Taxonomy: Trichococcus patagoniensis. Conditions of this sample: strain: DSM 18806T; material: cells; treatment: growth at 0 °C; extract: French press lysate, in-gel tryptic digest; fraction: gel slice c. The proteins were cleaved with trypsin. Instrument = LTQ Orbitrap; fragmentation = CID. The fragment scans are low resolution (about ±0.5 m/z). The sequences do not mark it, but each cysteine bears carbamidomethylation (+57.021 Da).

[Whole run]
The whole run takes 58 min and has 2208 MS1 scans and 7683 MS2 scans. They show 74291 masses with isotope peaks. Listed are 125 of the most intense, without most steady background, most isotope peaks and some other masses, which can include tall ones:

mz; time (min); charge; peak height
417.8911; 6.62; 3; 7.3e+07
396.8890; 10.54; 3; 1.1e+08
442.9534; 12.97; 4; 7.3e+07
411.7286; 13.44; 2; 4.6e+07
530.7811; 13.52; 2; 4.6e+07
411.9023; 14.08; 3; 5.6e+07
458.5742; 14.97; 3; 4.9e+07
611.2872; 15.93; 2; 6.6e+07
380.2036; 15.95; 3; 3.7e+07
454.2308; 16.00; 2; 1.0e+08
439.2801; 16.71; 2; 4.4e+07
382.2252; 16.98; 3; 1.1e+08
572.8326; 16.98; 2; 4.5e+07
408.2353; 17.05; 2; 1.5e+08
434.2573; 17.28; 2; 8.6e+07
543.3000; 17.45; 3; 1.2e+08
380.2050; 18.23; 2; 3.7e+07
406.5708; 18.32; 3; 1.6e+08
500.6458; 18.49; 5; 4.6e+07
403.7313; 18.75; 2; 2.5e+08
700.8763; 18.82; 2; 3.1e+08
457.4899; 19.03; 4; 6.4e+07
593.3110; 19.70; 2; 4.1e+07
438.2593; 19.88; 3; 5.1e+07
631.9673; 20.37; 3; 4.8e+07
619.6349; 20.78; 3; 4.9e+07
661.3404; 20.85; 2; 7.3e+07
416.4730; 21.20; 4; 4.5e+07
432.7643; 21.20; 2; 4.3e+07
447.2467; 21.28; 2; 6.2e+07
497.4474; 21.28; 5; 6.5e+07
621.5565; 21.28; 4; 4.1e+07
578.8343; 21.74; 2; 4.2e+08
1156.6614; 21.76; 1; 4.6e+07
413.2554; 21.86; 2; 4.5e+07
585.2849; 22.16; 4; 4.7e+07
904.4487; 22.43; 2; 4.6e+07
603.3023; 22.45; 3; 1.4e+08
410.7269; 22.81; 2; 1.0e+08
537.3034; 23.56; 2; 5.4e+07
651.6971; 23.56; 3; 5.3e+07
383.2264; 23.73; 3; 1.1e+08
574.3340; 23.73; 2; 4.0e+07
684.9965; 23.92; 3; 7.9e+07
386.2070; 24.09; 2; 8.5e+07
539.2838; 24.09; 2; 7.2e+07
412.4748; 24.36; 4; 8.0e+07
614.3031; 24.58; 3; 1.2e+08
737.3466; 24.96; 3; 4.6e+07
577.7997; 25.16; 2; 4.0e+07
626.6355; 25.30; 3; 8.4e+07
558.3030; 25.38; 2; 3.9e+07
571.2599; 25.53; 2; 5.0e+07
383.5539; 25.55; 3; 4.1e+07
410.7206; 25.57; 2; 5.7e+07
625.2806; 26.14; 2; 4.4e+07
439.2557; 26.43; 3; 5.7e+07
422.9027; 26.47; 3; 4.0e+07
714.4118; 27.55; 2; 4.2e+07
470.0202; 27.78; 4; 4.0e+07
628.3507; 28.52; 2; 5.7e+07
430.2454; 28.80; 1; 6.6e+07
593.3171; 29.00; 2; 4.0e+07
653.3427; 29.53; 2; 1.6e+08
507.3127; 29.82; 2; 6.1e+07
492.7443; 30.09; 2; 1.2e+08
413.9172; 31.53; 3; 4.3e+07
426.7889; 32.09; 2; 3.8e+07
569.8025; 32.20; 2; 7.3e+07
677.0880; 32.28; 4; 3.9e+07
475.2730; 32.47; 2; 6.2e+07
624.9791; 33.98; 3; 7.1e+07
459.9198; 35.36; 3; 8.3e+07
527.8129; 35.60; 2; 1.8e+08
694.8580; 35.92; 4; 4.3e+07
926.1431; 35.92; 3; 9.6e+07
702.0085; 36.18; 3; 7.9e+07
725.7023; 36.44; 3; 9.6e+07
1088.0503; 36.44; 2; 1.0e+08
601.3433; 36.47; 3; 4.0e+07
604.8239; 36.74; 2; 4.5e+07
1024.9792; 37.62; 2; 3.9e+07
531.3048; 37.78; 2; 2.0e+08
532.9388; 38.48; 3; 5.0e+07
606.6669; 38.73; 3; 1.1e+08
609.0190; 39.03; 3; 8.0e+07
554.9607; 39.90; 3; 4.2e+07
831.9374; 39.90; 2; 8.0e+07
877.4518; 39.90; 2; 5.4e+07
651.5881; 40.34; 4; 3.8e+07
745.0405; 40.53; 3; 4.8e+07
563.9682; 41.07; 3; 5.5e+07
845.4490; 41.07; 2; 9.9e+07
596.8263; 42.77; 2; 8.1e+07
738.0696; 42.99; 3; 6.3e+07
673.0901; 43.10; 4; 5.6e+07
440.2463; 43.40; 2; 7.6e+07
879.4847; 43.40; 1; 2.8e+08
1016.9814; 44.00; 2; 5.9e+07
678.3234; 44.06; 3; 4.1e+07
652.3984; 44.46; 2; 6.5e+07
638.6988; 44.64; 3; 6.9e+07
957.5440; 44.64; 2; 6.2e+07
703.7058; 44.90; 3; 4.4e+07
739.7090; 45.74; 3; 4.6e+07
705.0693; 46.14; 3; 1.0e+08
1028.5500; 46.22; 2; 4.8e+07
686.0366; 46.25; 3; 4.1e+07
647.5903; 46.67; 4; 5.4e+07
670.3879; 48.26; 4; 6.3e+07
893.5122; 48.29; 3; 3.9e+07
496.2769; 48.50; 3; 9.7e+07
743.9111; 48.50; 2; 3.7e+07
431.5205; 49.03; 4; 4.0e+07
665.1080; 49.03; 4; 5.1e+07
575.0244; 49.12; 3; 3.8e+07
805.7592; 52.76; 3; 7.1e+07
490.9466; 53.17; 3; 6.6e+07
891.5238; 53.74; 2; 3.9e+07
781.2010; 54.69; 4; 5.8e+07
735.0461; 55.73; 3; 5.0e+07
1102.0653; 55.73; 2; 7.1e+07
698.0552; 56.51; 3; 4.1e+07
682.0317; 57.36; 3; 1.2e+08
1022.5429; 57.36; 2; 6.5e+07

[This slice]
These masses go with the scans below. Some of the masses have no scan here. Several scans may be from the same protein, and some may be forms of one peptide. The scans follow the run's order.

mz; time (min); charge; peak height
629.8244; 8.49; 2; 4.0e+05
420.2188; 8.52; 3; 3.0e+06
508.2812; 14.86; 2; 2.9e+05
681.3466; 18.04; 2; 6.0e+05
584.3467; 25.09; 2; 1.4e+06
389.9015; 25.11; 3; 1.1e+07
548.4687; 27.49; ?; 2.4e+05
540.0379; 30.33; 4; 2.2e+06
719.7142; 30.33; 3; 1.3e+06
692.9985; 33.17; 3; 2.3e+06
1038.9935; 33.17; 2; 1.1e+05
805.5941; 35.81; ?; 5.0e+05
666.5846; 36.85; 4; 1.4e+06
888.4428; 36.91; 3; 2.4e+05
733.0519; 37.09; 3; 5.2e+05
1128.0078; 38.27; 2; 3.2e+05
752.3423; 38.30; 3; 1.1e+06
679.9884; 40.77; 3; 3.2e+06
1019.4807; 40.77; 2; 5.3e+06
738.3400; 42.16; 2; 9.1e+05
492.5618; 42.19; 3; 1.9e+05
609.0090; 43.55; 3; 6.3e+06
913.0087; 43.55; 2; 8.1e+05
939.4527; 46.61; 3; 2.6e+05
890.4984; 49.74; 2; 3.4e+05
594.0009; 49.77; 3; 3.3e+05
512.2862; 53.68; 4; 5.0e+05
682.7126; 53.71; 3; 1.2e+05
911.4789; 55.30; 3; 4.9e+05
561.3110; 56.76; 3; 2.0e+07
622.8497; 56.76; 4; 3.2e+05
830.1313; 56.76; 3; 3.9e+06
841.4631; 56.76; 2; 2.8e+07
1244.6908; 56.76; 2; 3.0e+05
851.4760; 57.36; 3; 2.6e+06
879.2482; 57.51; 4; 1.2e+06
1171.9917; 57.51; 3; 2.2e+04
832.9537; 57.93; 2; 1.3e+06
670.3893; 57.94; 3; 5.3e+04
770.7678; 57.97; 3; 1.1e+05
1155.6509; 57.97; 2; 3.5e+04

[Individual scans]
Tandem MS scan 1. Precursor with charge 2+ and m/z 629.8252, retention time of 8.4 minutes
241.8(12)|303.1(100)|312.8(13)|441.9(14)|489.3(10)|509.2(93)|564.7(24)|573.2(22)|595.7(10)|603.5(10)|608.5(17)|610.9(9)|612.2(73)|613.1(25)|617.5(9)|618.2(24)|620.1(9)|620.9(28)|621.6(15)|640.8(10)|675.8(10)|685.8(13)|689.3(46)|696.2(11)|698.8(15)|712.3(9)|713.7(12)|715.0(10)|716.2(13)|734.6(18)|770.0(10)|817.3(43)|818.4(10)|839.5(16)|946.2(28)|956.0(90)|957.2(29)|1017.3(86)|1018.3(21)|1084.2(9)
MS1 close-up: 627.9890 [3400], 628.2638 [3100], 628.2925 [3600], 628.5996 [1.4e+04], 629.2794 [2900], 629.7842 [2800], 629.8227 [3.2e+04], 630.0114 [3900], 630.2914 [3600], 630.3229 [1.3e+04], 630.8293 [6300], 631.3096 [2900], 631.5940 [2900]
Peak annotations: [(303.1, "y(2) +KR"), (618.2, "y(5) +EAD"), (689.3, "y(6) +A"), (817.3, "y(7) +Q"), (946.2, "y(8) +E"), (1017.3, "y(9) +A"), (509.2, "y(9) 2+"), (573.2, "y(10) 2+ +Q"), (241.8, "b(2) +LQ"), (312.8, "b(3) +A"), (441.9, "b(4) +E"), (770.0, "b(7) +QAE"), (956.0, "b(9) +AD"), (1084.2, "b(10) +K"), (620.9, "precursor-H2O 2+"), (818.4, "y(7) iso1"), (1018.3, "y(9) iso1")]
First choice: LQAEQAEADKR, probability 99%
Source protein: Flotillin-like protein FloA (floA, A0A2T5IAC3)

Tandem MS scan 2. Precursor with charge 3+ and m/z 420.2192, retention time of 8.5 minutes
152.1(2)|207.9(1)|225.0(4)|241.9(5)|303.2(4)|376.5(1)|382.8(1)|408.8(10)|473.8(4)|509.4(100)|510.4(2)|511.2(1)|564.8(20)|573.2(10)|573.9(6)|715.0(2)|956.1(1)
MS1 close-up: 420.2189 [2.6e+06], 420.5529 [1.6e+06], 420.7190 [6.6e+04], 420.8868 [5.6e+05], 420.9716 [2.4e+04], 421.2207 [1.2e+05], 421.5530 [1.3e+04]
The same neutral mass as scan 1, in a different charge state and at about the same time. Shared peaks include scan 1's b(2), y(2), y(9) 2+ and y(10) 2+.
Peak annotations: [(303.2, "y(2) +KR"), (408.8, "y(7) 2+"), (473.8, "y(8) 2+ +E"), (509.4, "y(9) 2+ +A"), (573.2, "y(10) 2+ +Q"), (241.9, "b(2) +LQ"), (225.0, "b(2)-NH3")]
First choice: LQAEQAEADKR, probability 99%
Source protein: Flotillin-like protein FloA (floA, A0A2T5IAC3)

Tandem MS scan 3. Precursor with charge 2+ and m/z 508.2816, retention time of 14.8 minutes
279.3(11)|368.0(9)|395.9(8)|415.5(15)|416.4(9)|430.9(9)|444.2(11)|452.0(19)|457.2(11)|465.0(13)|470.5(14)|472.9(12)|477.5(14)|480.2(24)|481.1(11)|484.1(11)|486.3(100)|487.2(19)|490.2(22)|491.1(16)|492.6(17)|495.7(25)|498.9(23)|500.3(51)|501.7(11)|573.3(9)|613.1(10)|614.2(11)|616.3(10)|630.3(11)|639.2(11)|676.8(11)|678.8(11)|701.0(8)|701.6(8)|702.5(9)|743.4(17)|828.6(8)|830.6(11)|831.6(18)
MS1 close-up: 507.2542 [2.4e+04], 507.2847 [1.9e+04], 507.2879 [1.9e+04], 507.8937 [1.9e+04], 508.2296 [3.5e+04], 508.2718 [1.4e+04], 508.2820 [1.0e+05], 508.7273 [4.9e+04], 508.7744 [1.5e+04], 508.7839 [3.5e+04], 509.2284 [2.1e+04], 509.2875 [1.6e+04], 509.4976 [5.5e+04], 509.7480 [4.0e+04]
Peak annotations: none
First choice: unknown

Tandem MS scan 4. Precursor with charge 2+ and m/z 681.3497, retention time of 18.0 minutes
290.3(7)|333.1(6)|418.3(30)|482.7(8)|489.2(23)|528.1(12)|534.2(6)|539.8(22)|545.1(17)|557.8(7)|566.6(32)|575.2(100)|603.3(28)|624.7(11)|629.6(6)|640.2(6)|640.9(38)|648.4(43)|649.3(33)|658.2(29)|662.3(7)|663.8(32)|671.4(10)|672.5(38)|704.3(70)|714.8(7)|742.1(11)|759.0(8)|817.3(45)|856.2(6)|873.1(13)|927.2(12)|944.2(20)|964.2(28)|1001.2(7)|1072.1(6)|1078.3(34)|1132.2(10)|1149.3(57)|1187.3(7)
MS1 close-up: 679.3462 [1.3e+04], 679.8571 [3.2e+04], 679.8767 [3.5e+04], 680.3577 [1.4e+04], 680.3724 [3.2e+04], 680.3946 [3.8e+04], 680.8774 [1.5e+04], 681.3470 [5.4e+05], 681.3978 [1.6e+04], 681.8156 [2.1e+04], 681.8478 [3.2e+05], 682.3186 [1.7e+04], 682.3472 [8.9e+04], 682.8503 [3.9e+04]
Peak annotations: [(418.3, "y(4)"), (489.2, "y(5) +A"), (603.3, "y(6) +N"), (704.3, "y(7) +T"), (817.3, "y(8) +I"), (964.2, "y(9) +M(+15.99)"), (482.7, "y(9) 2+"), (1078.3, "y(10) +N"), (539.8, "y(10) 2+"), (1149.3, "y(11) +A"), (575.2, "y(11) 2+"), (624.7, "y(12) 2+ +V"), (545.1, "b(5)"), (658.2, "b(6) +I"), (759.0, "b(7) +T"), (873.1, "b(8) +N"), (944.2, "b(9) +A"), (1001.2, "b(10) +G"), (1187.3, "b(12) +AD"), (528.1, "b(5)-NH3"), (640.2, "b(6)-H2O"), (742.1, "b(7)-NH3"), (856.2, "b(8)-NH3"), (927.2, "b(9)-NH3"), (672.5, "precursor-H2O 2+")]
First choice: LVANM(+15.99)ITNAGADR, probability 99%
Source protein: Ribose-phosphate pyrophosphokinase (prs, A0A2T5IPA8)

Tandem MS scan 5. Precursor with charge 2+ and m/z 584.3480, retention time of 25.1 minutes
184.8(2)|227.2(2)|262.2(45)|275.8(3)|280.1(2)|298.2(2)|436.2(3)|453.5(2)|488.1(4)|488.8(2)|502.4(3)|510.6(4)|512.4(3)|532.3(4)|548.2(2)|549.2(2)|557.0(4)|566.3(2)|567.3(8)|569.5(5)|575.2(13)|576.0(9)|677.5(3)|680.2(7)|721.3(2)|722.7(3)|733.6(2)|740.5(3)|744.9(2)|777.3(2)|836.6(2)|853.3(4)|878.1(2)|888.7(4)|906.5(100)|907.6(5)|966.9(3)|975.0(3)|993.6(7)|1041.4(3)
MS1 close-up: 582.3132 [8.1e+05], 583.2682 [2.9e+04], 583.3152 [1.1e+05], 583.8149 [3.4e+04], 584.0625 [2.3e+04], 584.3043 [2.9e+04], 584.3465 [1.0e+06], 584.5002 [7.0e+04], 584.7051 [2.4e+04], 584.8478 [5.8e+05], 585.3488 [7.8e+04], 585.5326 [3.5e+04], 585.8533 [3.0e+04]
Peak annotations: [(262.2, "y(2) +SR"), (488.1, "y(4) +PE"), (298.2, "b(3) +SPL"), (567.3, "b(5) +IR"), (906.5, "b(8) +IPE"), (993.6, "b(9) +S"), (740.5, "y(6)-NH3"), (280.1, "b(3)-H2O"), (575.2, "precursor-H2O 2+"), (907.6, "b(8) iso1")]
First choice: SPLIRIPESR, probability 99%
Source protein: Glutamine synthetase (C8U37_111101, A0A2T5IJL2)

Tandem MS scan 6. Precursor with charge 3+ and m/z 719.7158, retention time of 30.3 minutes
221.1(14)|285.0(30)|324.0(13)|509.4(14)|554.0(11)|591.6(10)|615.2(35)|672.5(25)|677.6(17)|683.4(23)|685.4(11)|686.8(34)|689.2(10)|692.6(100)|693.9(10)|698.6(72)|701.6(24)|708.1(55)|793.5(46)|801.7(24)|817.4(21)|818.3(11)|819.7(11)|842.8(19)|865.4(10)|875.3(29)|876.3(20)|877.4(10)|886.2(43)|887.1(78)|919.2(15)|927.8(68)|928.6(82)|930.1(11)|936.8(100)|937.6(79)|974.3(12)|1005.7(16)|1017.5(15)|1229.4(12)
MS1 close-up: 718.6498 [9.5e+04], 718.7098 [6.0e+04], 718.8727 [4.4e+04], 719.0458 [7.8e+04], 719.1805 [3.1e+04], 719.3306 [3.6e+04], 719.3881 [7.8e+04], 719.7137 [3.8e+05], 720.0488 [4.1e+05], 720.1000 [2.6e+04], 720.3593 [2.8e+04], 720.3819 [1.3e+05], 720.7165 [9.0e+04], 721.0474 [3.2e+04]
Peak annotations: [(817.4, "y(7)"), (1017.5, "y(9) +SI"), (509.4, "y(9) 2+"), (1229.4, "y(11) +PD"), (615.2, "y(11) 2+"), (672.5, "y(12) 2+ +N"), (793.5, "y(14) 2+ +LE"), (842.8, "y(15) 2+ +V"), (886.2, "y(16) 2+ +S"), (591.6, "y(16) 3+"), (936.8, "y(17) 2+ +T"), (1005.7, "y(18) 2+ +H"), (285.0, "b(2) +M(+15.99)H"), (685.4, "b(6)"), (818.3, "y(7) iso1")]
First choice: M(+15.99)HTSVLENPDSISQTILKK, probability 99%
Source protein: Flotillin-like protein FloA (floA, A0A2T5IAC3)

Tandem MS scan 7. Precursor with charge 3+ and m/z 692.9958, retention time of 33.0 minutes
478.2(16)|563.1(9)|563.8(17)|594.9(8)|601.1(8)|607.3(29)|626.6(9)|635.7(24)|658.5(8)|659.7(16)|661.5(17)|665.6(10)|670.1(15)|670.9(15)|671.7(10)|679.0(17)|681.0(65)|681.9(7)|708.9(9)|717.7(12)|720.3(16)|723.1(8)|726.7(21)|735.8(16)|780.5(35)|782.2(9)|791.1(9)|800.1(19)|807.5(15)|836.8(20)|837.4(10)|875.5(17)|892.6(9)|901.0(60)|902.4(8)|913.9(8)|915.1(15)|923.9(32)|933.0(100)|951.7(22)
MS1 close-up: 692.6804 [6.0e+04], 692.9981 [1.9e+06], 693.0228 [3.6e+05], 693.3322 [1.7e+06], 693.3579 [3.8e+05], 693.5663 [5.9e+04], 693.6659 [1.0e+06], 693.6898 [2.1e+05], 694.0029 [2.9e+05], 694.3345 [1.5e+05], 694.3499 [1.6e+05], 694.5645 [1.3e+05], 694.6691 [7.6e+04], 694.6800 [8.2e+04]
Peak annotations: [(478.2, "y(4)"), (720.3, "y(6) +IE"), (807.5, "y(7) +S"), (681.0, "y(12) 2+"), (875.5, "y(15) 2+ +NKM(+15.99)"), (933.0, "y(16) 2+ +D"), (563.8, "b(9) 2+"), (635.7, "b(11) 2+ +GS"), (735.8, "b(13) 2+ +SI"), (902.4, "b(16) 2+ +EGF"), (607.3, "y(5) or y(11) 2+"), (951.7, "y(9) or b(17) 2+")]
First choice: VLDNKM(+15.99)M(+15.99)FDGSSIEGFVR, probability 99%
Source protein: Glutamine synthetase (C8U37_111101, A0A2T5IJL2)

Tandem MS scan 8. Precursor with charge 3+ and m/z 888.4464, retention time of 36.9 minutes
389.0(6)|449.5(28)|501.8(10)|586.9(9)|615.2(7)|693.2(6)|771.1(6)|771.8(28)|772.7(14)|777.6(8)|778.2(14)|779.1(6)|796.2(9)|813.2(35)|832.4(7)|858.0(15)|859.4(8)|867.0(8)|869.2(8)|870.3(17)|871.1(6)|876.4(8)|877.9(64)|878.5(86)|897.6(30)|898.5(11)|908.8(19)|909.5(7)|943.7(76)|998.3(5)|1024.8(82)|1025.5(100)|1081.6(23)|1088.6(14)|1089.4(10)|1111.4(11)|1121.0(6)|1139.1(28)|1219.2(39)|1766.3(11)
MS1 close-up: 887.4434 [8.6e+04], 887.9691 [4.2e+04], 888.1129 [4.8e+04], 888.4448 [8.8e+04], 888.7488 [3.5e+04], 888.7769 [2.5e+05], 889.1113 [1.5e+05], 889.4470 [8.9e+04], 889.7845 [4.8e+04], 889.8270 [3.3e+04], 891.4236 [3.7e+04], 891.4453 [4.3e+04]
Peak annotations: [(897.6, "y(7)"), (449.5, "y(7) 2+"), (693.2, "y(12) 2+"), (771.8, "y(14) 2+ +GT"), (877.9, "y(16) 2+ +PD"), (943.7, "y(17) 2+ +M"), (1025.5, "y(18) 2+ +Y"), (1081.6, "y(19) 2+ +I"), (1139.1, "y(20) 2+ +D"), (1219.2, "y(21) 2+ +C"), (813.2, "y(21) 3+"), (501.8, "b(4)"), (615.2, "b(5) +I"), (778.2, "b(6) +Y"), (909.5, "b(7) +M"), (869.2, "y(16)-NH3 2+ or y(16)-H2O 2+"), (779.1, "b(6) iso1"), (898.5, "y(7) iso1")]
First choice: LICDIYMPDGTPFAGDPRNNLKR, probability 90%
Source protein: Glutamine synthetase (C8U37_111101, A0A2T5IJL2)

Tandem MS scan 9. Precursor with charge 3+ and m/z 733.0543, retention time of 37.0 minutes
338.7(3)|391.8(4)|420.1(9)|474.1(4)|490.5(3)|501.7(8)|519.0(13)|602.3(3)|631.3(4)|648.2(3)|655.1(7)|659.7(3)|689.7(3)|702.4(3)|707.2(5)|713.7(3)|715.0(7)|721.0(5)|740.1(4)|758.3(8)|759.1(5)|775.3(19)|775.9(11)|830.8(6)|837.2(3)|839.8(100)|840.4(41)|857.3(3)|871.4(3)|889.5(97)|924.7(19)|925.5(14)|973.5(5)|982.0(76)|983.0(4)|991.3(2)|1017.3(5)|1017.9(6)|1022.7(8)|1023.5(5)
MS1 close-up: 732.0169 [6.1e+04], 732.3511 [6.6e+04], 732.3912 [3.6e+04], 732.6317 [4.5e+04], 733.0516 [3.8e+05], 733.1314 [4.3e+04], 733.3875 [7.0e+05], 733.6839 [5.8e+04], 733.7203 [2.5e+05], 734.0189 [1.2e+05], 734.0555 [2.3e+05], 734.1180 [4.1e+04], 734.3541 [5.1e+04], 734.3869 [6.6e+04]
Peak annotations: [(740.1, "y(12) 2+"), (775.3, "y(13) 2+ +A"), (839.8, "y(14) 2+ +E"), (889.5, "y(15) 2+ +V"), (924.7, "y(16) 2+ +A"), (982.0, "y(17) 2+ +N"), (420.1, "b(4)"), (519.0, "b(5) +V"), (648.2, "b(6) +E"), (631.3, "b(6)-NH3"), (702.4, "b(7)-NH3")]
First choice: YANAVEACDNIQTFKLIVK, probability 99%
Source protein: Glutamine synthetase (C8U37_111101, A0A2T5IJL2)

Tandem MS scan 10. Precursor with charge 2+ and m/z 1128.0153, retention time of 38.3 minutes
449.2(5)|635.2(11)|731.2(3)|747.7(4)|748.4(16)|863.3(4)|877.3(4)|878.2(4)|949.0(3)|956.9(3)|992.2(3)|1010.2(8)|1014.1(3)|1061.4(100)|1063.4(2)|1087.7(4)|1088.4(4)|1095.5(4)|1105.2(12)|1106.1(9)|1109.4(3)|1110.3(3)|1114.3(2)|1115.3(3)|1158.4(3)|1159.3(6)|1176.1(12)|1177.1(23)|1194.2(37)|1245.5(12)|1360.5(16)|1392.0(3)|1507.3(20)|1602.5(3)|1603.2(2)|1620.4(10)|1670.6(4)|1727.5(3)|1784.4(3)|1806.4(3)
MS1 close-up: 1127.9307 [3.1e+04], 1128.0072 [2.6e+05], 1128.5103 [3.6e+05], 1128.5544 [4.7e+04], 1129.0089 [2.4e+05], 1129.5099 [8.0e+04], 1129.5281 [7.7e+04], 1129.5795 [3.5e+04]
Peak annotations: [(449.2, "y(3) +NCR"), (635.2, "y(5) +GE"), (863.3, "y(7) +DL"), (1061.4, "y(9) +PT"), (1245.5, "y(11) +LA"), (1360.5, "y(12) +D"), (1670.6, "y(14) +YF"), (1727.5, "y(15) +G"), (956.9, "y(17) 2+ +QG"), (1010.2, "b(9)"), (1194.2, "b(11) +LA"), (1620.4, "b(15)"), (1806.4, "b(17) +GE"), (1114.3, "y(10)-H2O"), (1115.3, "y(10)-NH3"), (877.3, "b(8)-H2O"), (992.2, "b(9)-H2O"), (1105.2, "b(10)-H2O"), (1602.5, "b(15)-H2O"), (1095.5, "a(10)"), (748.4, "y(6) or b(7)"), (1507.3, "y(13) or b(14)"), (1106.1, "b(10)-H2O iso1")]
First choice: LNDQGGYFDLAPTDLGENCR, probability 99%
Source protein: Glutamine synthetase (C8U37_111101, A0A2T5IJL2)

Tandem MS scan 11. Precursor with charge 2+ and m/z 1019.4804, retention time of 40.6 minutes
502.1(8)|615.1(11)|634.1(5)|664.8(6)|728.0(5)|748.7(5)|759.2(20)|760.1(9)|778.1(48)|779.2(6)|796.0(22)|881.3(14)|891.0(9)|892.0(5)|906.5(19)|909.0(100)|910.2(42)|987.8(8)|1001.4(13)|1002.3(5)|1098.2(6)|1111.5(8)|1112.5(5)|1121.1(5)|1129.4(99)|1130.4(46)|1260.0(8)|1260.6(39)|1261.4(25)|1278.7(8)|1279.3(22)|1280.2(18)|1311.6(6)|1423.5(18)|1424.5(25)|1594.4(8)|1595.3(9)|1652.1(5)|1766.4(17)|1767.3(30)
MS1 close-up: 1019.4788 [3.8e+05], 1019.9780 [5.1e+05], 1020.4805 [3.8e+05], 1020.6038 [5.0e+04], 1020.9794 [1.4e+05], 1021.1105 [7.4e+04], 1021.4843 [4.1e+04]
Relative to scan 8, this peptide measures about 625.37 Da lighter. Recurring here: that scan's b(4), b(5), b(6) and b(7). Moved by the same mass, divided by the ion's charge: that scan's y(21) 2+ to 906.5 (y(16) 2+ here).
Peak annotations: [(759.2, "y(7)"), (1129.4, "y(11)"), (1260.6, "y(12) +M"), (1423.5, "y(13) +Y"), (906.5, "y(16) 2+ +CDI"), (502.1, "b(4)"), (615.1, "b(5) +I"), (778.1, "b(6) +Y"), (909.0, "b(7) +M"), (1279.3, "b(11)"), (1594.4, "b(14) +PFA"), (1766.4, "b(16) +GD"), (1111.5, "y(11)-H2O"), (891.0, "b(7)-H2O"), (881.3, "a(7)"), (760.1, "y(7) iso1"), (779.2, "b(6) iso1"), (892.0, "b(7)-H2O iso1"), (910.2, "b(7) iso1"), (1130.4, "y(11) iso1"), (1280.2, "b(11) iso1"), (1595.3, "b(14) iso1")]
First choice: LICDIYMPDGTPFAGDPR, probability 99%
Source protein: Glutamine synthetase (C8U37_111101, A0A2T5IJL2)

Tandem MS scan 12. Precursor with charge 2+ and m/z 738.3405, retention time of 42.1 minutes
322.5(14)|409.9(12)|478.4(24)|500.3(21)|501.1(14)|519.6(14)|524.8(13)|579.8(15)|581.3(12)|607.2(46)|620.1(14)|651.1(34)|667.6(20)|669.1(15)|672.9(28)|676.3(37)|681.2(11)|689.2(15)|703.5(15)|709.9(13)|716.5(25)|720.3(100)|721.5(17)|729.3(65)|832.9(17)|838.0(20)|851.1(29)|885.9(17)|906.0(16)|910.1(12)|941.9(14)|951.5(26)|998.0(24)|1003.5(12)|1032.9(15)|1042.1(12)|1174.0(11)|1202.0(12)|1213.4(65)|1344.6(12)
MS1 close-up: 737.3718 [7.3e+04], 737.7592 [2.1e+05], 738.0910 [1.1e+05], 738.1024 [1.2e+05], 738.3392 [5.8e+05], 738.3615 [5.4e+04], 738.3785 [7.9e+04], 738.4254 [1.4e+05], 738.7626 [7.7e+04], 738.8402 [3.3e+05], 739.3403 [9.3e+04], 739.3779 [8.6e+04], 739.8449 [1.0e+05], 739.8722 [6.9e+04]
Peak annotations: [(478.4, "y(4)"), (607.2, "y(5) +E"), (720.3, "y(6) +I"), (951.5, "y(9) +GSS"), (1213.4, "y(11) +FD"), (1344.6, "y(12) +M"), (672.9, "y(12) 2+"), (409.9, "b(3) +MMF"), (669.1, "b(6) +DGS"), (651.1, "b(6)-H2O"), (851.1, "b(8)-H2O"), (729.3, "precursor-H2O 2+")]
First choice: MMFDGSSIEGFVR, probability 99%
Source protein: Glutamine synthetase (C8U37_111101, A0A2T5IJL2)

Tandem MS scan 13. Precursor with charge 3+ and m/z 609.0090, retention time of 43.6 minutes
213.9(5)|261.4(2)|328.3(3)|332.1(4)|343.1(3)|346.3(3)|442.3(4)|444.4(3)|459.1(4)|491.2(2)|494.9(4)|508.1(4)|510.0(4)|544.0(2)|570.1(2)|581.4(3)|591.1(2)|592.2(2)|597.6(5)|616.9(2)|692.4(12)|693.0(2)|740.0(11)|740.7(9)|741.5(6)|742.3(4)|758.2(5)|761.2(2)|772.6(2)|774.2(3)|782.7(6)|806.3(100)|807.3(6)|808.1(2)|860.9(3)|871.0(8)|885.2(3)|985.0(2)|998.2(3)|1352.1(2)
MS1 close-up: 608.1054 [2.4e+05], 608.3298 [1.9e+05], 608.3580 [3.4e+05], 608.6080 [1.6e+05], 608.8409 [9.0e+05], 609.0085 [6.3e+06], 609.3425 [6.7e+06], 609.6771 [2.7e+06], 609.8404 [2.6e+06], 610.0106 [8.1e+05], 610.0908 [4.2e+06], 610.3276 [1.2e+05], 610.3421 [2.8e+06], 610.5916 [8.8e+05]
Peak annotations: [(544.0, "y(9) 2+"), (692.4, "y(12) 2+ +PIS"), (806.3, "y(14) 2+ +EV"), (343.1, "b(3) +NVE"), (442.3, "b(4) +V")]
First choice: NVEVPISQLEKVLDNK, probability 90%
Source protein: Glutamine synthetase (C8U37_111101, A0A2T5IJL2)

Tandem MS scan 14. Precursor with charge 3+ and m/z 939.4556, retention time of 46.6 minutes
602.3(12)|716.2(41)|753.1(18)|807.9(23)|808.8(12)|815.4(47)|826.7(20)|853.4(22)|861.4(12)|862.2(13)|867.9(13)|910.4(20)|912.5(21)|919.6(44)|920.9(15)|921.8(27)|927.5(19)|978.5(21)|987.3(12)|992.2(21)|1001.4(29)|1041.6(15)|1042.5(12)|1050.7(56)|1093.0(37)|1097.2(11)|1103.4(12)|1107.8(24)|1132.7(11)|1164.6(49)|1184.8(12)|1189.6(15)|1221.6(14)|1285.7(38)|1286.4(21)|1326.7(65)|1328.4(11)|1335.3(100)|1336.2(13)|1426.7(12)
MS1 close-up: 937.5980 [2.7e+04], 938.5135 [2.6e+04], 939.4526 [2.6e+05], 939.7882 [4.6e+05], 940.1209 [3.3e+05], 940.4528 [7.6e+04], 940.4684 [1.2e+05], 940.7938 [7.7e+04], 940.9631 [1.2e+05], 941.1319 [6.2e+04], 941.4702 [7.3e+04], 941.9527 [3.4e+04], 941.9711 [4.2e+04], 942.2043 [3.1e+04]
Peak annotations: [(602.3, "y(6)"), (716.2, "y(7) +N"), (815.4, "y(8) +V"), (978.5, "y(9) +Y"), (1164.6, "y(11) +AD"), (1426.7, "y(13) +DF"), (862.2, "b(15) 2+"), (1001.4, "b(17) 2+ +DY"), (1050.7, "b(18) 2+ +V"), (1286.4, "b(23) 2+"), (853.4, "b(15)-H2O 2+"), (1326.7, "b(24)-H2O 2+"), (919.6, "b(8) or b(16) 2+"), (1335.3, "b(24) 2+ or y(24)-H2O 2+")]
First choice: EFAETNNLKTLEDFADYVNNGGQVK, probability 99%
Source protein: Osmoprotectant transport system substrate-binding protein (C8U37_1358, A0A2T5I7J4)

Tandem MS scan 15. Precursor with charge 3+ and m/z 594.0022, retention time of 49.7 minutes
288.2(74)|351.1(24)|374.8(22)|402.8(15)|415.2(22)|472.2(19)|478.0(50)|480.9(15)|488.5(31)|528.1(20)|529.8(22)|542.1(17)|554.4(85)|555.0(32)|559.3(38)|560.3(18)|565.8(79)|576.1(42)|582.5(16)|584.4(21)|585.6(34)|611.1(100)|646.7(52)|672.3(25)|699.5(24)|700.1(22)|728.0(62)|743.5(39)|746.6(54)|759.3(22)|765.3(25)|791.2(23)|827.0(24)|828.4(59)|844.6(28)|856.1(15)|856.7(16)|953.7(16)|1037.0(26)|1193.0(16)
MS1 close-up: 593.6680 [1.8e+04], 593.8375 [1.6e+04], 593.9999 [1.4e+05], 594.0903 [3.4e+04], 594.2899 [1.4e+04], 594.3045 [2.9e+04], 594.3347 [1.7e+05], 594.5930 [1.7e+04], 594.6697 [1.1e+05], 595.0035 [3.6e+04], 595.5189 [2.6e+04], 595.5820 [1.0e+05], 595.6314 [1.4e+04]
Peak annotations: [(288.2, "y(2) +LR"), (488.5, "y(4) +EA"), (559.3, "y(5) +A"), (672.3, "y(6) +L"), (743.5, "y(7) +A"), (856.7, "y(8) +L"), (953.7, "y(9) +P"), (791.2, "y(15) 2+"), (528.1, "b(5)"), (555.0, "b(11) 2+"), (611.1, "b(12) 2+ +L"), (646.7, "b(13) 2+ +A"), (746.6, "b(15) 2+ +EA"), (582.5, "y(11)-H2O 2+"), (560.3, "y(5) iso1")]
First choice: VVEAEAEVPLALAEALR, probability 99%
Source protein: Flotillin-like protein FloA (floA, A0A2T5IAC3)

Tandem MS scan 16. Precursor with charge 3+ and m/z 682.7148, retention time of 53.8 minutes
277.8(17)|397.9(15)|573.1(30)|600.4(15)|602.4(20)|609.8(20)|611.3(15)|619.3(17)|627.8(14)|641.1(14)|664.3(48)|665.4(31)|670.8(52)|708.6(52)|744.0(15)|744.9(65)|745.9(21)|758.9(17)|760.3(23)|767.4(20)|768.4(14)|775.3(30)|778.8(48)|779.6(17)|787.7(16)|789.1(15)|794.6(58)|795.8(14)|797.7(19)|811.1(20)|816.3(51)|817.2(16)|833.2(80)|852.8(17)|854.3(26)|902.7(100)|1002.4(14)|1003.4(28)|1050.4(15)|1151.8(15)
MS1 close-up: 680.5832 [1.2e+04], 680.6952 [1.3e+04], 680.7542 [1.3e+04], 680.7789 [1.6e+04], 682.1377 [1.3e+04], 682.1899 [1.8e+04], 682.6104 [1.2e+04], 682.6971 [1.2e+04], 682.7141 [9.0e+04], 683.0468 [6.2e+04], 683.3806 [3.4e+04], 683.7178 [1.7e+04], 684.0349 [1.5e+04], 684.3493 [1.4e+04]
Peak annotations: [(794.6, "y(7)"), (397.9, "y(7) 2+"), (627.8, "y(11) 2+"), (708.6, "y(12) 2+ +Y"), (744.9, "y(13) 2+ +A"), (902.7, "y(16) 2+ +SET"), (775.3, "b(7)-H2O"), (1050.4, "b(9)-H2O"), (602.4, "y(16) 3+ or a(6)"), (795.8, "y(7) iso1")]
First choice: QLSETAYQFIAGLIKHAR, probability 90%
Source protein: Glutamine synthetase (C8U37_111101, A0A2T5IJL2)

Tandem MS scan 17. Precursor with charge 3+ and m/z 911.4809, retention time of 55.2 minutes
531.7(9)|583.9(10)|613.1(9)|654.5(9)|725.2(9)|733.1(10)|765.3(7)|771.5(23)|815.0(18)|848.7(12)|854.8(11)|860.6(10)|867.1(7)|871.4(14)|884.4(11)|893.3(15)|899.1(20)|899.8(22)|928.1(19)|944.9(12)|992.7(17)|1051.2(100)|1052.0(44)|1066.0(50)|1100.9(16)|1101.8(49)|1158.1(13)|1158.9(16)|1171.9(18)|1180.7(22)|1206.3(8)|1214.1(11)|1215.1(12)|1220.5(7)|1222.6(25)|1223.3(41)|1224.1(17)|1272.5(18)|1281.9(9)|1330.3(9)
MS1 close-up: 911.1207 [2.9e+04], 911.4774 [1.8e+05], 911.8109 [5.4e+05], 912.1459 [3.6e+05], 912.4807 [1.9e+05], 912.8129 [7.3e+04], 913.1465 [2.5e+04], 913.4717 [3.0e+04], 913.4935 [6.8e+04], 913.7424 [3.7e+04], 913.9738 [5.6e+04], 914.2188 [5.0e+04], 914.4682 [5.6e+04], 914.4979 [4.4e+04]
Peak annotations: [(771.5, "y(15) 2+"), (815.0, "y(16) 2+ +S"), (871.4, "y(17) 2+ +L"), (928.1, "y(18) 2+ +I"), (992.7, "y(19) 2+ +E"), (1066.0, "y(20) 2+ +F"), (1101.8, "y(21) 2+ +A"), (1281.9, "y(25) 2+"), (1220.5, "b(24)-H2O 2+")]
First choice: GLDSGTAFEILSIDIADVDVGRNVGAK, probability 90%
Source protein: Flotillin-like protein FloA (floA, A0A2T5IAC3)

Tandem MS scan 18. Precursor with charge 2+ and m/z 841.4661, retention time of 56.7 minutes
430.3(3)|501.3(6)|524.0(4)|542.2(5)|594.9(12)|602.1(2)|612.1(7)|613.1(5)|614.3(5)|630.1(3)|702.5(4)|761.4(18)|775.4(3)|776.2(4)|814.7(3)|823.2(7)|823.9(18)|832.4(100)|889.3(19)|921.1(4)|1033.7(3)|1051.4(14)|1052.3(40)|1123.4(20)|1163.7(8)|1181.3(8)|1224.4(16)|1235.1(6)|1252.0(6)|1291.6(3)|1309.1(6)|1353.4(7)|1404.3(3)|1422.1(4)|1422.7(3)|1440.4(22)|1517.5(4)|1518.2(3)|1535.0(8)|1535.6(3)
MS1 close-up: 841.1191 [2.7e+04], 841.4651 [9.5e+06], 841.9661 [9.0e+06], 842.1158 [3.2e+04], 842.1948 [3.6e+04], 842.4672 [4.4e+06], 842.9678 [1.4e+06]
Peak annotations: [(614.3, "y(6)"), (761.4, "y(7) +F"), (889.3, "y(8) +Q"), (1052.3, "y(9) +Y"), (1123.4, "y(10) +A"), (1224.4, "y(11) +T"), (1353.4, "y(12) +E"), (1440.4, "y(13) +S"), (630.1, "b(6)"), (921.1, "b(8) +YQ"), (1181.3, "b(10) +FI"), (612.1, "b(6)-H2O"), (776.2, "b(7)-NH3"), (1051.4, "b(9)-NH3"), (1291.6, "b(12)-H2O"), (1517.5, "b(14)-H2O"), (602.1, "a(6)"), (832.4, "precursor-H2O 2+")]
First choice: QLSETAYQFIAGLIK, probability 99%
Source protein: Glutamine synthetase (C8U37_111101, A0A2T5IJL2)

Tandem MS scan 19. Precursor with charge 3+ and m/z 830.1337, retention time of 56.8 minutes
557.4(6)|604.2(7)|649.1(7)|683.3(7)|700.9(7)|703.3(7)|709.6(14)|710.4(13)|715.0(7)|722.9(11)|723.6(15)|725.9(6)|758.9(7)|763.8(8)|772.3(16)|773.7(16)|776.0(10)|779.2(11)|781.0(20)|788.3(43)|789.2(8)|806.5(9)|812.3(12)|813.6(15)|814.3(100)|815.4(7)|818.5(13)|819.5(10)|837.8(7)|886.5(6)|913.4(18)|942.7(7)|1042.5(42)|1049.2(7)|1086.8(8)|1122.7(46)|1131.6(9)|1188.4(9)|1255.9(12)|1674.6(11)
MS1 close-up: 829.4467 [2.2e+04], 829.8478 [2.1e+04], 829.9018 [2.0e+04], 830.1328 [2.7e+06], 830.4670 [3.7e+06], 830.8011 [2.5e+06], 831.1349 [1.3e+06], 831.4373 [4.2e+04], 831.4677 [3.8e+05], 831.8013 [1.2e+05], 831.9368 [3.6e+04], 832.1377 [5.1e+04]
Peak annotations: [(604.2, "y(5)"), (814.3, "y(7) +PI"), (913.4, "y(8) +V"), (1042.5, "y(9) +E"), (1049.2, "y(19) 2+"), (1122.7, "y(20) 2+ +F"), (1188.4, "y(21) 2+ +M"), (723.6, "b(13) 2+"), (788.3, "b(14) 2+ +E"), (1674.6, "b(15) +V"), (837.8, "b(15) 2+"), (886.5, "b(16) 2+ +P"), (942.7, "b(17) 2+ +I"), (683.3, "y(12)-H2O 2+"), (703.3, "b(6)-H2O"), (715.0, "b(13)-H2O 2+"), (779.2, "b(14)-H2O 2+"), (815.4, "y(7) iso1")]
First choice: LMFTDILGTIKNVEVPISQLEK, probability 90%
Source protein: Glutamine synthetase (C8U37_111101, A0A2T5IJL2)

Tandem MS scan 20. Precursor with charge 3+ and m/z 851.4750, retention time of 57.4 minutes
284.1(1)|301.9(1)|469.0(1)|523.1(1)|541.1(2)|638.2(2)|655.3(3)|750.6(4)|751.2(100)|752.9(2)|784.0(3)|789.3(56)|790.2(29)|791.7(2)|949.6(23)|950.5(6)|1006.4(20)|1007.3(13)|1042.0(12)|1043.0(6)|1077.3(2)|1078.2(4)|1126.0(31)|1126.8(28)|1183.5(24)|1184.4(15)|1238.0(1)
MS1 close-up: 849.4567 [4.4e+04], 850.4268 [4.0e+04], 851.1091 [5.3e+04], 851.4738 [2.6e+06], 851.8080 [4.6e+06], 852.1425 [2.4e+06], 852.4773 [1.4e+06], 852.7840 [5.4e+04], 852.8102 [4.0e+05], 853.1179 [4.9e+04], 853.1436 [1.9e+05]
Peak annotations: [(949.6, "y(19) 2+"), (1006.4, "y(20) 2+ +N"), (1042.0, "y(21) 2+ +A"), (1126.0, "y(23) 2+ +PA"), (751.2, "y(23) 3+"), (1183.5, "y(24) 2+ +D"), (789.3, "y(24) 3+"), (541.1, "b(6)"), (655.3, "b(7) +N")]
First choice: SVDPAANPYLALAALLAAGLDGVKNK, probability 60%; else something else, probability 40%
Source protein: Glutamine synthetase (C8U37_111101, A0A2T5IJL2), if the peptide is right

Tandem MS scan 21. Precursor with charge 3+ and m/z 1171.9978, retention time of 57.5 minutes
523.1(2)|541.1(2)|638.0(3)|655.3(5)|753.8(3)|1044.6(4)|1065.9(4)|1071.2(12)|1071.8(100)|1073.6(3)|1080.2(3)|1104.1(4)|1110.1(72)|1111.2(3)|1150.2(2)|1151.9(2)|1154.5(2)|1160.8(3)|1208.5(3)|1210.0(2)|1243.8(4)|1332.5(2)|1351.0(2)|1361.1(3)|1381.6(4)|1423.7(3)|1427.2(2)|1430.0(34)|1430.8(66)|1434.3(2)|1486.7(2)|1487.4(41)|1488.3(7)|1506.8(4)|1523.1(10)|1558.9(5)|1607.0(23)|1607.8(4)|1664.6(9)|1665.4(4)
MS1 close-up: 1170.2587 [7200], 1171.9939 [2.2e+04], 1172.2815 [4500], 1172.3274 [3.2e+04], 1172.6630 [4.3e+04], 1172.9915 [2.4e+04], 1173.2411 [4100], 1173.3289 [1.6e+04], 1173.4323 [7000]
Peak annotations: [(1506.8, "y(14)"), (1208.5, "y(24) 2+"), (1243.8, "y(25) 2+ +A"), (1430.0, "y(28) 2+ +PYL"), (1487.4, "y(29) 2+ +N"), (1523.1, "y(30) 2+ +A"), (1607.0, "y(32) 2+ +PA"), (1664.6, "y(33) 2+ +D"), (1110.1, "y(33) 3+"), (655.3, "b(7)"), (1073.6, "b(23)-H2O 2+"), (1071.8, "y(32) 3+ or y(21)-H2O 2+")]
First choice: SVDPAANPYLALAALLAAGLDGVKNKLEAPAPINR, probability 90%
Source protein: Glutamine synthetase (C8U37_111101, A0A2T5IJL2)

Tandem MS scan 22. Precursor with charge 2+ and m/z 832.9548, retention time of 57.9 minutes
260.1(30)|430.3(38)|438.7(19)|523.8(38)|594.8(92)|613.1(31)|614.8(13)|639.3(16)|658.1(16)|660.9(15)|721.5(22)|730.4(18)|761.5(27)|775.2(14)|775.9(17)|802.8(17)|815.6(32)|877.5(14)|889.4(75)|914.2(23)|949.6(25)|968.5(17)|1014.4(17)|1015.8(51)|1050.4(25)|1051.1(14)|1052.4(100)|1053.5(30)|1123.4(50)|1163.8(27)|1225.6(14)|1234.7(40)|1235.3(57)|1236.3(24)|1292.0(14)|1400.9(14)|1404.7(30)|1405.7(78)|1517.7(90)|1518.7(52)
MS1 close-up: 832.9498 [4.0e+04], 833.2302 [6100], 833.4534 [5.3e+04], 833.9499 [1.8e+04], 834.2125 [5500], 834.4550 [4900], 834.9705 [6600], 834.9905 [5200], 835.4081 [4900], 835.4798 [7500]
Against scan 18, the neutral mass is about 17.02 Da lighter. The peaks in common include scan 18's y(7), y(8), y(9) and y(10). Moved by the same mass: that scan's b(6) to 613.1.
Peak annotations: [(260.1, "y(2) +IK"), (430.3, "y(4) +GL"), (761.5, "y(7) +FIA"), (889.4, "y(8) +Q"), (1052.4, "y(9) +Y"), (1123.4, "y(10) +A"), (613.1, "b(6)"), (1235.3, "b(11)"), (1405.7, "b(13) +GL"), (1053.5, "y(9) iso1"), (1236.3, "b(11) iso1")]
First choice: (-17.03)-QLSETAYQFIAGLIK, probability 99%
Source protein: Glutamine synthetase (C8U37_111101, A0A2T5IJL2)

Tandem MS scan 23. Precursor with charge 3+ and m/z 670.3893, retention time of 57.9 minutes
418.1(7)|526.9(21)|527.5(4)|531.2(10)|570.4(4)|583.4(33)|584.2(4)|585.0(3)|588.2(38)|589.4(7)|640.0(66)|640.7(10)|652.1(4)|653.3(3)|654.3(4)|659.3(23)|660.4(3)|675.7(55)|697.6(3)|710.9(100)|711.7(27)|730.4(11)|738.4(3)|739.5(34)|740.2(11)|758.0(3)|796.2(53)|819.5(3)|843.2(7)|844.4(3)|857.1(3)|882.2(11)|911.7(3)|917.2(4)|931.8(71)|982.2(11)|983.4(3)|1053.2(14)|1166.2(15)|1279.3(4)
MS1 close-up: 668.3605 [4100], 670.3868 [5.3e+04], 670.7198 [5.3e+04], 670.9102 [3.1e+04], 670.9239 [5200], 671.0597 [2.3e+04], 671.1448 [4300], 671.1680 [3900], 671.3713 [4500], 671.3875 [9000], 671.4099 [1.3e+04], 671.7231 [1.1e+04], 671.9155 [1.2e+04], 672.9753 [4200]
Peak annotations: [(418.1, "y(4)"), (531.2, "y(5) +L"), (588.2, "y(6) +G"), (659.3, "y(7) +A"), (730.4, "y(8) +A"), (843.2, "y(9) +L"), (982.2, "b(10)"), (1053.2, "b(11) +A"), (526.9, "b(11) 2+"), (1166.2, "b(12) +L"), (583.4, "b(12) 2+"), (640.0, "b(13) 2+ +L"), (675.7, "b(14) 2+ +A"), (739.5, "b(16) 2+ +AG"), (796.2, "b(17) 2+ +L"), (882.2, "b(19) 2+ +DG"), (931.8, "b(20) 2+ +V"), (819.5, "y(17)-H2O 2+"), (589.4, "y(6) iso1"), (660.4, "y(7) iso1"), (983.4, "b(10) iso1")]
First choice: PAANPYLALAALLAAGLDGVK, probability 90%
Source protein: Glutamine synthetase (C8U37_111101, A0A2T5IJL2)

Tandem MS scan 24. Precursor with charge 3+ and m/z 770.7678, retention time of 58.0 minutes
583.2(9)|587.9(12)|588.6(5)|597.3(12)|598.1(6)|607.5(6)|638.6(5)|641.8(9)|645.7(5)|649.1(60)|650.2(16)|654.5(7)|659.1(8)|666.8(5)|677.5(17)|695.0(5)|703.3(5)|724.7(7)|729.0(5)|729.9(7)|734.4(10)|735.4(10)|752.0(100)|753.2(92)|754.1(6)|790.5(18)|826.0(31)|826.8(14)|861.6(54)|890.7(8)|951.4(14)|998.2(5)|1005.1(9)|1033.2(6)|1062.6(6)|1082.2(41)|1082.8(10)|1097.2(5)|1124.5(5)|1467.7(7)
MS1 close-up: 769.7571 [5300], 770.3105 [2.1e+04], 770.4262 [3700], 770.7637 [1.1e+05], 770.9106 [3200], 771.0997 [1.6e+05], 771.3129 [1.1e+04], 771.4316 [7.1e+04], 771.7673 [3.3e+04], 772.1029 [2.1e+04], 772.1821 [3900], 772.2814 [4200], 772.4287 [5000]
Relative to scan 23, this peptide measures about 301.14 Da heavier. Recurring here: scan 23's y(6) and y(7). Moved by the same mass, divided by the ion's charge: that scan's b(11) 2+ to 677.5 (b(14) 2+ here), b(12) to 1467.7 (b(15) here), b(12) 2+ to 734.4 (b(15) 2+ here), b(13) 2+ to 790.5 (b(16) 2+ here), b(14) 2+ to 826.0 (b(17) 2+ here).
Peak annotations: [(587.9, "y(6)"), (659.1, "y(7) +A"), (641.8, "y(14) 2+"), (1005.1, "y(21) 2+"), (1062.6, "y(22) 2+ +D"), (752.0, "b(8)"), (677.5, "b(14) 2+"), (1467.7, "b(15) +L"), (734.4, "b(15) 2+"), (790.5, "b(16) 2+ +L"), (826.0, "b(17) 2+ +A"), (861.6, "b(18) 2+ +A"), (1082.8, "b(23) 2+")]
First choice: SVDPAANPYLALAALLAAGLDGVK, probability 90%
Source protein: Glutamine synthetase (C8U37_111101, A0A2T5IJL2)

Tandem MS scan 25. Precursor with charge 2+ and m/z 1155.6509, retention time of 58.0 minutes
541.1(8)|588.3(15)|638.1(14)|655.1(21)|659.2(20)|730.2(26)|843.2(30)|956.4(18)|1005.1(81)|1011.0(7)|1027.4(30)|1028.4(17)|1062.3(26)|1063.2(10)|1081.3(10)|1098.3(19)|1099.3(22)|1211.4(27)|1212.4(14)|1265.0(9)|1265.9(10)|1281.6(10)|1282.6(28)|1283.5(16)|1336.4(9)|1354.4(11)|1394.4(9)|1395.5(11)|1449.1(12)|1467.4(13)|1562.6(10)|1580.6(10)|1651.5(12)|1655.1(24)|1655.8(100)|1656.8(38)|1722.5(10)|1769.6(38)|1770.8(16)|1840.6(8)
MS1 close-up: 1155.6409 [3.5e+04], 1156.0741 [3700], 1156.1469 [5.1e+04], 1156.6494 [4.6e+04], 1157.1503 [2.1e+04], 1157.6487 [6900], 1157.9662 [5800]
Same neutral mass as scan 24, in a different charge state and at about the same time. Shared peaks include scan 24's b(15), y(6), y(7), y(21) 2+ and y(22) 2+.
Peak annotations: [(588.3, "y(6)"), (659.2, "y(7) +A"), (730.2, "y(8) +A"), (843.2, "y(9) +L"), (956.4, "y(10) +L"), (1027.4, "y(11) +A"), (1098.3, "y(12) +A"), (1211.4, "y(13) +L"), (1282.6, "y(14) +A"), (1395.5, "y(15) +L"), (1655.8, "y(17) +PY"), (1769.6, "y(18) +N"), (1005.1, "y(21) 2+ +PAA"), (1062.3, "y(22) 2+ +D"), (541.1, "b(6)"), (655.1, "b(7) +N"), (1099.3, "b(11)"), (1354.4, "b(14) +LAA"), (1467.4, "b(15) +L"), (1580.6, "b(16) +L"), (1651.5, "b(17) +A"), (638.1, "b(7)-NH3"), (1011.0, "b(10)-NH3"), (1081.3, "b(11)-H2O"), (1336.4, "b(14)-H2O"), (1562.6, "b(16)-H2O"), (1656.8, "y(17) iso1"), (1770.8, "y(18) iso1")]
First choice: SVDPAANPYLALAALLAAGLDGVK, probability 99%
Source protein: Glutamine synthetase (C8U37_111101, A0A2T5IJL2)

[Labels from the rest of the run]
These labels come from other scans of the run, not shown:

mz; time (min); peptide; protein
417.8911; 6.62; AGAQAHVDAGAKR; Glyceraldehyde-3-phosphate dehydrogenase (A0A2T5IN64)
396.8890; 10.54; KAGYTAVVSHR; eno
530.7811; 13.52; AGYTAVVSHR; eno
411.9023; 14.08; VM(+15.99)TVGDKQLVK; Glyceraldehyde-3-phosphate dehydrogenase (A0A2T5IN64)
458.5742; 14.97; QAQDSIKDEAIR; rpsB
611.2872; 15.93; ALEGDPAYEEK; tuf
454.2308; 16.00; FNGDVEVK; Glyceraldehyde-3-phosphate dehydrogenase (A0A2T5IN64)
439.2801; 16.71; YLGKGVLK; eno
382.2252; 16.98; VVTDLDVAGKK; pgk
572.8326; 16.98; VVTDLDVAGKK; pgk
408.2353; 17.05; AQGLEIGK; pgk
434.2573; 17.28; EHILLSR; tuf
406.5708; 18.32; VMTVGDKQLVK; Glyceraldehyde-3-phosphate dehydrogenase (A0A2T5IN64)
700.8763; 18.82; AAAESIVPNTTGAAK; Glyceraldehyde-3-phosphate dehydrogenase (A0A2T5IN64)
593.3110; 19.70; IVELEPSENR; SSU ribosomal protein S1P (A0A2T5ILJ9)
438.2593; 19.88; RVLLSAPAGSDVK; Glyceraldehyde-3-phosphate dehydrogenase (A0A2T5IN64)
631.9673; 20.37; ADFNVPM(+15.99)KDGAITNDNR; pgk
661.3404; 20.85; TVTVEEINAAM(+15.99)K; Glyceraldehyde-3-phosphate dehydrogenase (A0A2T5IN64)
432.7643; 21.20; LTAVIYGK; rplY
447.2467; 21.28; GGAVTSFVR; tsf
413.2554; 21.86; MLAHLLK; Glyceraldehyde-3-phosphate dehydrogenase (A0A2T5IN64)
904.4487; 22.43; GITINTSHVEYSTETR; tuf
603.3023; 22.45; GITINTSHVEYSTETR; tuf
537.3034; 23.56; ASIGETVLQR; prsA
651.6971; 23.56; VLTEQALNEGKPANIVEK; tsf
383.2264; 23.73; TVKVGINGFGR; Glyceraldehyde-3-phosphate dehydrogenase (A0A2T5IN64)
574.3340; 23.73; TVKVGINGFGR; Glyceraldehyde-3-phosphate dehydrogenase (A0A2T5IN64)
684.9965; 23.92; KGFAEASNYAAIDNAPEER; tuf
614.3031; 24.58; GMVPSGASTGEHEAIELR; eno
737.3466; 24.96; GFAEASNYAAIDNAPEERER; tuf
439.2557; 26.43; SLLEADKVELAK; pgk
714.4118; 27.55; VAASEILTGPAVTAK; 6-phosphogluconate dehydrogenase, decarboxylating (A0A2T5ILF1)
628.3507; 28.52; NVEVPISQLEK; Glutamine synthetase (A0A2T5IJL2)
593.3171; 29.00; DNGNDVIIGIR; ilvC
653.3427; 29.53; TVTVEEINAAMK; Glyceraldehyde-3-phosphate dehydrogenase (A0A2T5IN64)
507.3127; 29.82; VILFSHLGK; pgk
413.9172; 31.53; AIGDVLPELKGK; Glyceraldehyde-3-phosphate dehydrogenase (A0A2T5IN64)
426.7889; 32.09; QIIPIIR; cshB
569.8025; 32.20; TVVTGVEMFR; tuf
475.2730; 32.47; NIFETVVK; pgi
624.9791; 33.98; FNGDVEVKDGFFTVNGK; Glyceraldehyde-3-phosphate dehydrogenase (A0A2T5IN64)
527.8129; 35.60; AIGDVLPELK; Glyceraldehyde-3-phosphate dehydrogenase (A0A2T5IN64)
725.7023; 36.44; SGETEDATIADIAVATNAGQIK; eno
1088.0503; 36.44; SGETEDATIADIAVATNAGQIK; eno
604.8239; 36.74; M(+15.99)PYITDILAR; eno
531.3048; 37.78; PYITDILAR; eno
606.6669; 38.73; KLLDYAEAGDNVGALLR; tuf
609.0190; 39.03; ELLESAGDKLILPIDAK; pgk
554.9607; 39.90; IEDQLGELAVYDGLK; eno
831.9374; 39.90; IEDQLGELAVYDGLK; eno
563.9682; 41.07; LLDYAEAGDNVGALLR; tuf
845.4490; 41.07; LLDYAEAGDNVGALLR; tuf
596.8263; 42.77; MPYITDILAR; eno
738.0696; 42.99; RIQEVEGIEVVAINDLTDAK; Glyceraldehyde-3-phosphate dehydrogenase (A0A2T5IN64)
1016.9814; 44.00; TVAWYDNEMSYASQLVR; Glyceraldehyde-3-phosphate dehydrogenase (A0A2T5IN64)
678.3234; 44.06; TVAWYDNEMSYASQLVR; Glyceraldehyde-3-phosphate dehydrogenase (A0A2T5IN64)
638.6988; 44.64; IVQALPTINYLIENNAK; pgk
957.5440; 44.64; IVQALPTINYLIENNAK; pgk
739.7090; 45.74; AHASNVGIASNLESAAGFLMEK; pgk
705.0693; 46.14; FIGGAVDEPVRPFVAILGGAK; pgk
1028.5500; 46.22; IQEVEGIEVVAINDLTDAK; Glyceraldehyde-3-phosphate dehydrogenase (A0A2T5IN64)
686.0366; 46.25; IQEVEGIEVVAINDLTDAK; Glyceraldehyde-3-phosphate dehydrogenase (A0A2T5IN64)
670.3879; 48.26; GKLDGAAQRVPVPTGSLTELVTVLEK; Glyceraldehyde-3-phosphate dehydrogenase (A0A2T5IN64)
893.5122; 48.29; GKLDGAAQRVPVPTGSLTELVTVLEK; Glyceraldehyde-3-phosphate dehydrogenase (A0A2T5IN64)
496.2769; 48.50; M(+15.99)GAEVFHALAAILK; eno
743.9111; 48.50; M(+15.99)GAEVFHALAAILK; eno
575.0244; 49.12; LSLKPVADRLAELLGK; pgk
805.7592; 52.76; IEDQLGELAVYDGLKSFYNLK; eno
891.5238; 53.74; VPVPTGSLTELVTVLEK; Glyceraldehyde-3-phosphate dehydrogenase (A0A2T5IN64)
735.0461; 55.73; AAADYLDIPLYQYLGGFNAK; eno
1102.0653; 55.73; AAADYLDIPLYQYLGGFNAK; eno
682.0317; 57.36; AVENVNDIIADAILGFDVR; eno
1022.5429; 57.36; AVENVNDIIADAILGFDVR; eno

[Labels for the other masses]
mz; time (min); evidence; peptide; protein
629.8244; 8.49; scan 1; LQAEQAEADKR; floA
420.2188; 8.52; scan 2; LQAEQAEADKR; floA
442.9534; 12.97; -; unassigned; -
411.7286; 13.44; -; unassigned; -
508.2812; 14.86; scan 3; unassigned; -
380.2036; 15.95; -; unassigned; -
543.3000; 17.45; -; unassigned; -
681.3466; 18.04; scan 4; LVANM(+15.99)ITNAGADR; prs
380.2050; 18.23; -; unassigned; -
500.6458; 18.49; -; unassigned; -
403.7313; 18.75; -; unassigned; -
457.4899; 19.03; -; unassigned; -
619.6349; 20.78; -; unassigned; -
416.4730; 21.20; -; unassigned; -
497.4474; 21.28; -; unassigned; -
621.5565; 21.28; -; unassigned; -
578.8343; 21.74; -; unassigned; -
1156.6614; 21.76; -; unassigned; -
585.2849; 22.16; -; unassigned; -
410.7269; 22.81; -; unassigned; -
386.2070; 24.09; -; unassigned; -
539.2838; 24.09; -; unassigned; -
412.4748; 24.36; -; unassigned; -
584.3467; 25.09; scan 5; SPLIRIPESR; Glutamine synthetase (A0A2T5IJL2)
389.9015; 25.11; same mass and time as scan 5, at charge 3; SPLIRIPESR; Glutamine synthetase (A0A2T5IJL2)
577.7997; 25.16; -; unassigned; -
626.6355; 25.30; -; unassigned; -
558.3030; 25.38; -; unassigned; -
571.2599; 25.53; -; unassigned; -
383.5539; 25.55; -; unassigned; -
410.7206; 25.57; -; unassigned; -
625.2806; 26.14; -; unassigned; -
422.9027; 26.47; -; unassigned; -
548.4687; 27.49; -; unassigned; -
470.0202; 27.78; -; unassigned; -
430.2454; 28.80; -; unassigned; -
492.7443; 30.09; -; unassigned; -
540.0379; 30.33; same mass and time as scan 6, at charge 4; M(+15.99)HTSVLENPDSISQTILKK; floA
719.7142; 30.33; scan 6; M(+15.99)HTSVLENPDSISQTILKK; floA
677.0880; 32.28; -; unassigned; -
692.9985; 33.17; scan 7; VLDNKM(+15.99)M(+15.99)FDGSSIEGFVR; Glutamine synthetase (A0A2T5IJL2)
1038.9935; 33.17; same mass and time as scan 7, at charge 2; VLDNKM(+15.99)M(+15.99)FDGSSIEGFVR; Glutamine synthetase (A0A2T5IJL2)
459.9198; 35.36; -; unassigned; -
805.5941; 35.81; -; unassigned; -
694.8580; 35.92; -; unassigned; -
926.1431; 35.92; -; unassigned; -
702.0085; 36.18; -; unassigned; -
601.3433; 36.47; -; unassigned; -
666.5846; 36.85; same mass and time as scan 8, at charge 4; LICDIYMPDGTPFAGDPRNNLKR; Glutamine synthetase (A0A2T5IJL2)
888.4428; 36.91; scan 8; LICDIYMPDGTPFAGDPRNNLKR; Glutamine synthetase (A0A2T5IJL2)
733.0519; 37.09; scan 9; YANAVEACDNIQTFKLIVK; Glutamine synthetase (A0A2T5IJL2)
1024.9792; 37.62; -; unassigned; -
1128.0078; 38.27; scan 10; LNDQGGYFDLAPTDLGENCR; Glutamine synthetase (A0A2T5IJL2)
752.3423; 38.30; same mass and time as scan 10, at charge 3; LNDQGGYFDLAPTDLGENCR; Glutamine synthetase (A0A2T5IJL2)
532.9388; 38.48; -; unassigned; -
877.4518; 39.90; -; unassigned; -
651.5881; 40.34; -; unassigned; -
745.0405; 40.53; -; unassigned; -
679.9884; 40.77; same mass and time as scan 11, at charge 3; LICDIYMPDGTPFAGDPR; Glutamine synthetase (A0A2T5IJL2)
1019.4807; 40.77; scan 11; LICDIYMPDGTPFAGDPR; Glutamine synthetase (A0A2T5IJL2)
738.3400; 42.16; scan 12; MMFDGSSIEGFVR; Glutamine synthetase (A0A2T5IJL2)
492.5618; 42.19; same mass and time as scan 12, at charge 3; MMFDGSSIEGFVR; Glutamine synthetase (A0A2T5IJL2)
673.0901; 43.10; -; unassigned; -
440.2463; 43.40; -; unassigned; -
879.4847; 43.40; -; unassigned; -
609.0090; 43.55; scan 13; NVEVPISQLEKVLDNK; Glutamine synthetase (A0A2T5IJL2)
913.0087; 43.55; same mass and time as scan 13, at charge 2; NVEVPISQLEKVLDNK; Glutamine synthetase (A0A2T5IJL2)
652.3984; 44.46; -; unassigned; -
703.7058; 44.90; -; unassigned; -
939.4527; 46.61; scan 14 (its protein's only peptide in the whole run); EFAETNNLKTLEDFADYVNNGGQVK; Osmoprotectant transport system substrate-binding protein (A0A2T5I7J4) (rests on one peptide)
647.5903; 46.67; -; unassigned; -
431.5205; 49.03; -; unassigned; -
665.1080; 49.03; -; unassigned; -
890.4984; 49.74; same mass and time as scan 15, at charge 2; VVEAEAEVPLALAEALR; floA
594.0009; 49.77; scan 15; VVEAEAEVPLALAEALR; floA
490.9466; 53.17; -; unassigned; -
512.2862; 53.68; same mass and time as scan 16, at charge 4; QLSETAYQFIAGLIKHAR; Glutamine synthetase (A0A2T5IJL2)
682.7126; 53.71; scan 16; QLSETAYQFIAGLIKHAR; Glutamine synthetase (A0A2T5IJL2)
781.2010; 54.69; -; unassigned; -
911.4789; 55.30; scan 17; GLDSGTAFEILSIDIADVDVGRNVGAK; floA
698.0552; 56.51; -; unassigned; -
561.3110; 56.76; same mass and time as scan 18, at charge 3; QLSETAYQFIAGLIK; Glutamine synthetase (A0A2T5IJL2)
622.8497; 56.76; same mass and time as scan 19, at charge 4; LMFTDILGTIKNVEVPISQLEK; Glutamine synthetase (A0A2T5IJL2)
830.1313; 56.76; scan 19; LMFTDILGTIKNVEVPISQLEK; Glutamine synthetase (A0A2T5IJL2)
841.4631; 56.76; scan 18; QLSETAYQFIAGLIK; Glutamine synthetase (A0A2T5IJL2)
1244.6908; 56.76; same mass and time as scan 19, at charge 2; LMFTDILGTIKNVEVPISQLEK; Glutamine synthetase (A0A2T5IJL2)
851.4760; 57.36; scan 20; SVDPAANPYLALAALLAAGLDGVKNK (uncertain); Glutamine synthetase (A0A2T5IJL2), if the peptide is right
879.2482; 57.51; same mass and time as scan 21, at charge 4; SVDPAANPYLALAALLAAGLDGVKNKLEAPAPINR; Glutamine synthetase (A0A2T5IJL2)
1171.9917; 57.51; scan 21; SVDPAANPYLALAALLAAGLDGVKNKLEAPAPINR; Glutamine synthetase (A0A2T5IJL2)
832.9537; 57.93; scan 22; (-17.03)-QLSETAYQFIAGLIK; Glutamine synthetase (A0A2T5IJL2)
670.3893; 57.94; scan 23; PAANPYLALAALLAAGLDGVK; Glutamine synthetase (A0A2T5IJL2)
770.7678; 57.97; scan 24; SVDPAANPYLALAALLAAGLDGVK; Glutamine synthetase (A0A2T5IJL2)
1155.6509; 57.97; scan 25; SVDPAANPYLALAALLAAGLDGVK; Glutamine synthetase (A0A2T5IJL2)

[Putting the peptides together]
- Scans 1, 2, 6, 15 and 17: 4 peptides of Flotillin-like protein FloA (floA, A0A2T5IAC3). These scans cover residues 189-245 and 276-292 of its 328 residues.
- Scans 5, 7, 8, 9, 10, 11, 12, 13, 16, 18, 19, 21, 22, 23, 24 and 25: 14 peptides of Glutamine synthetase (C8U37_111101, A0A2T5IJL2). These scans cover residues 23-62, 92-114, 150-169, 201-219, 266-283, 317-326 and 336-370 of its 444 residues. Scan 20 may belong here too.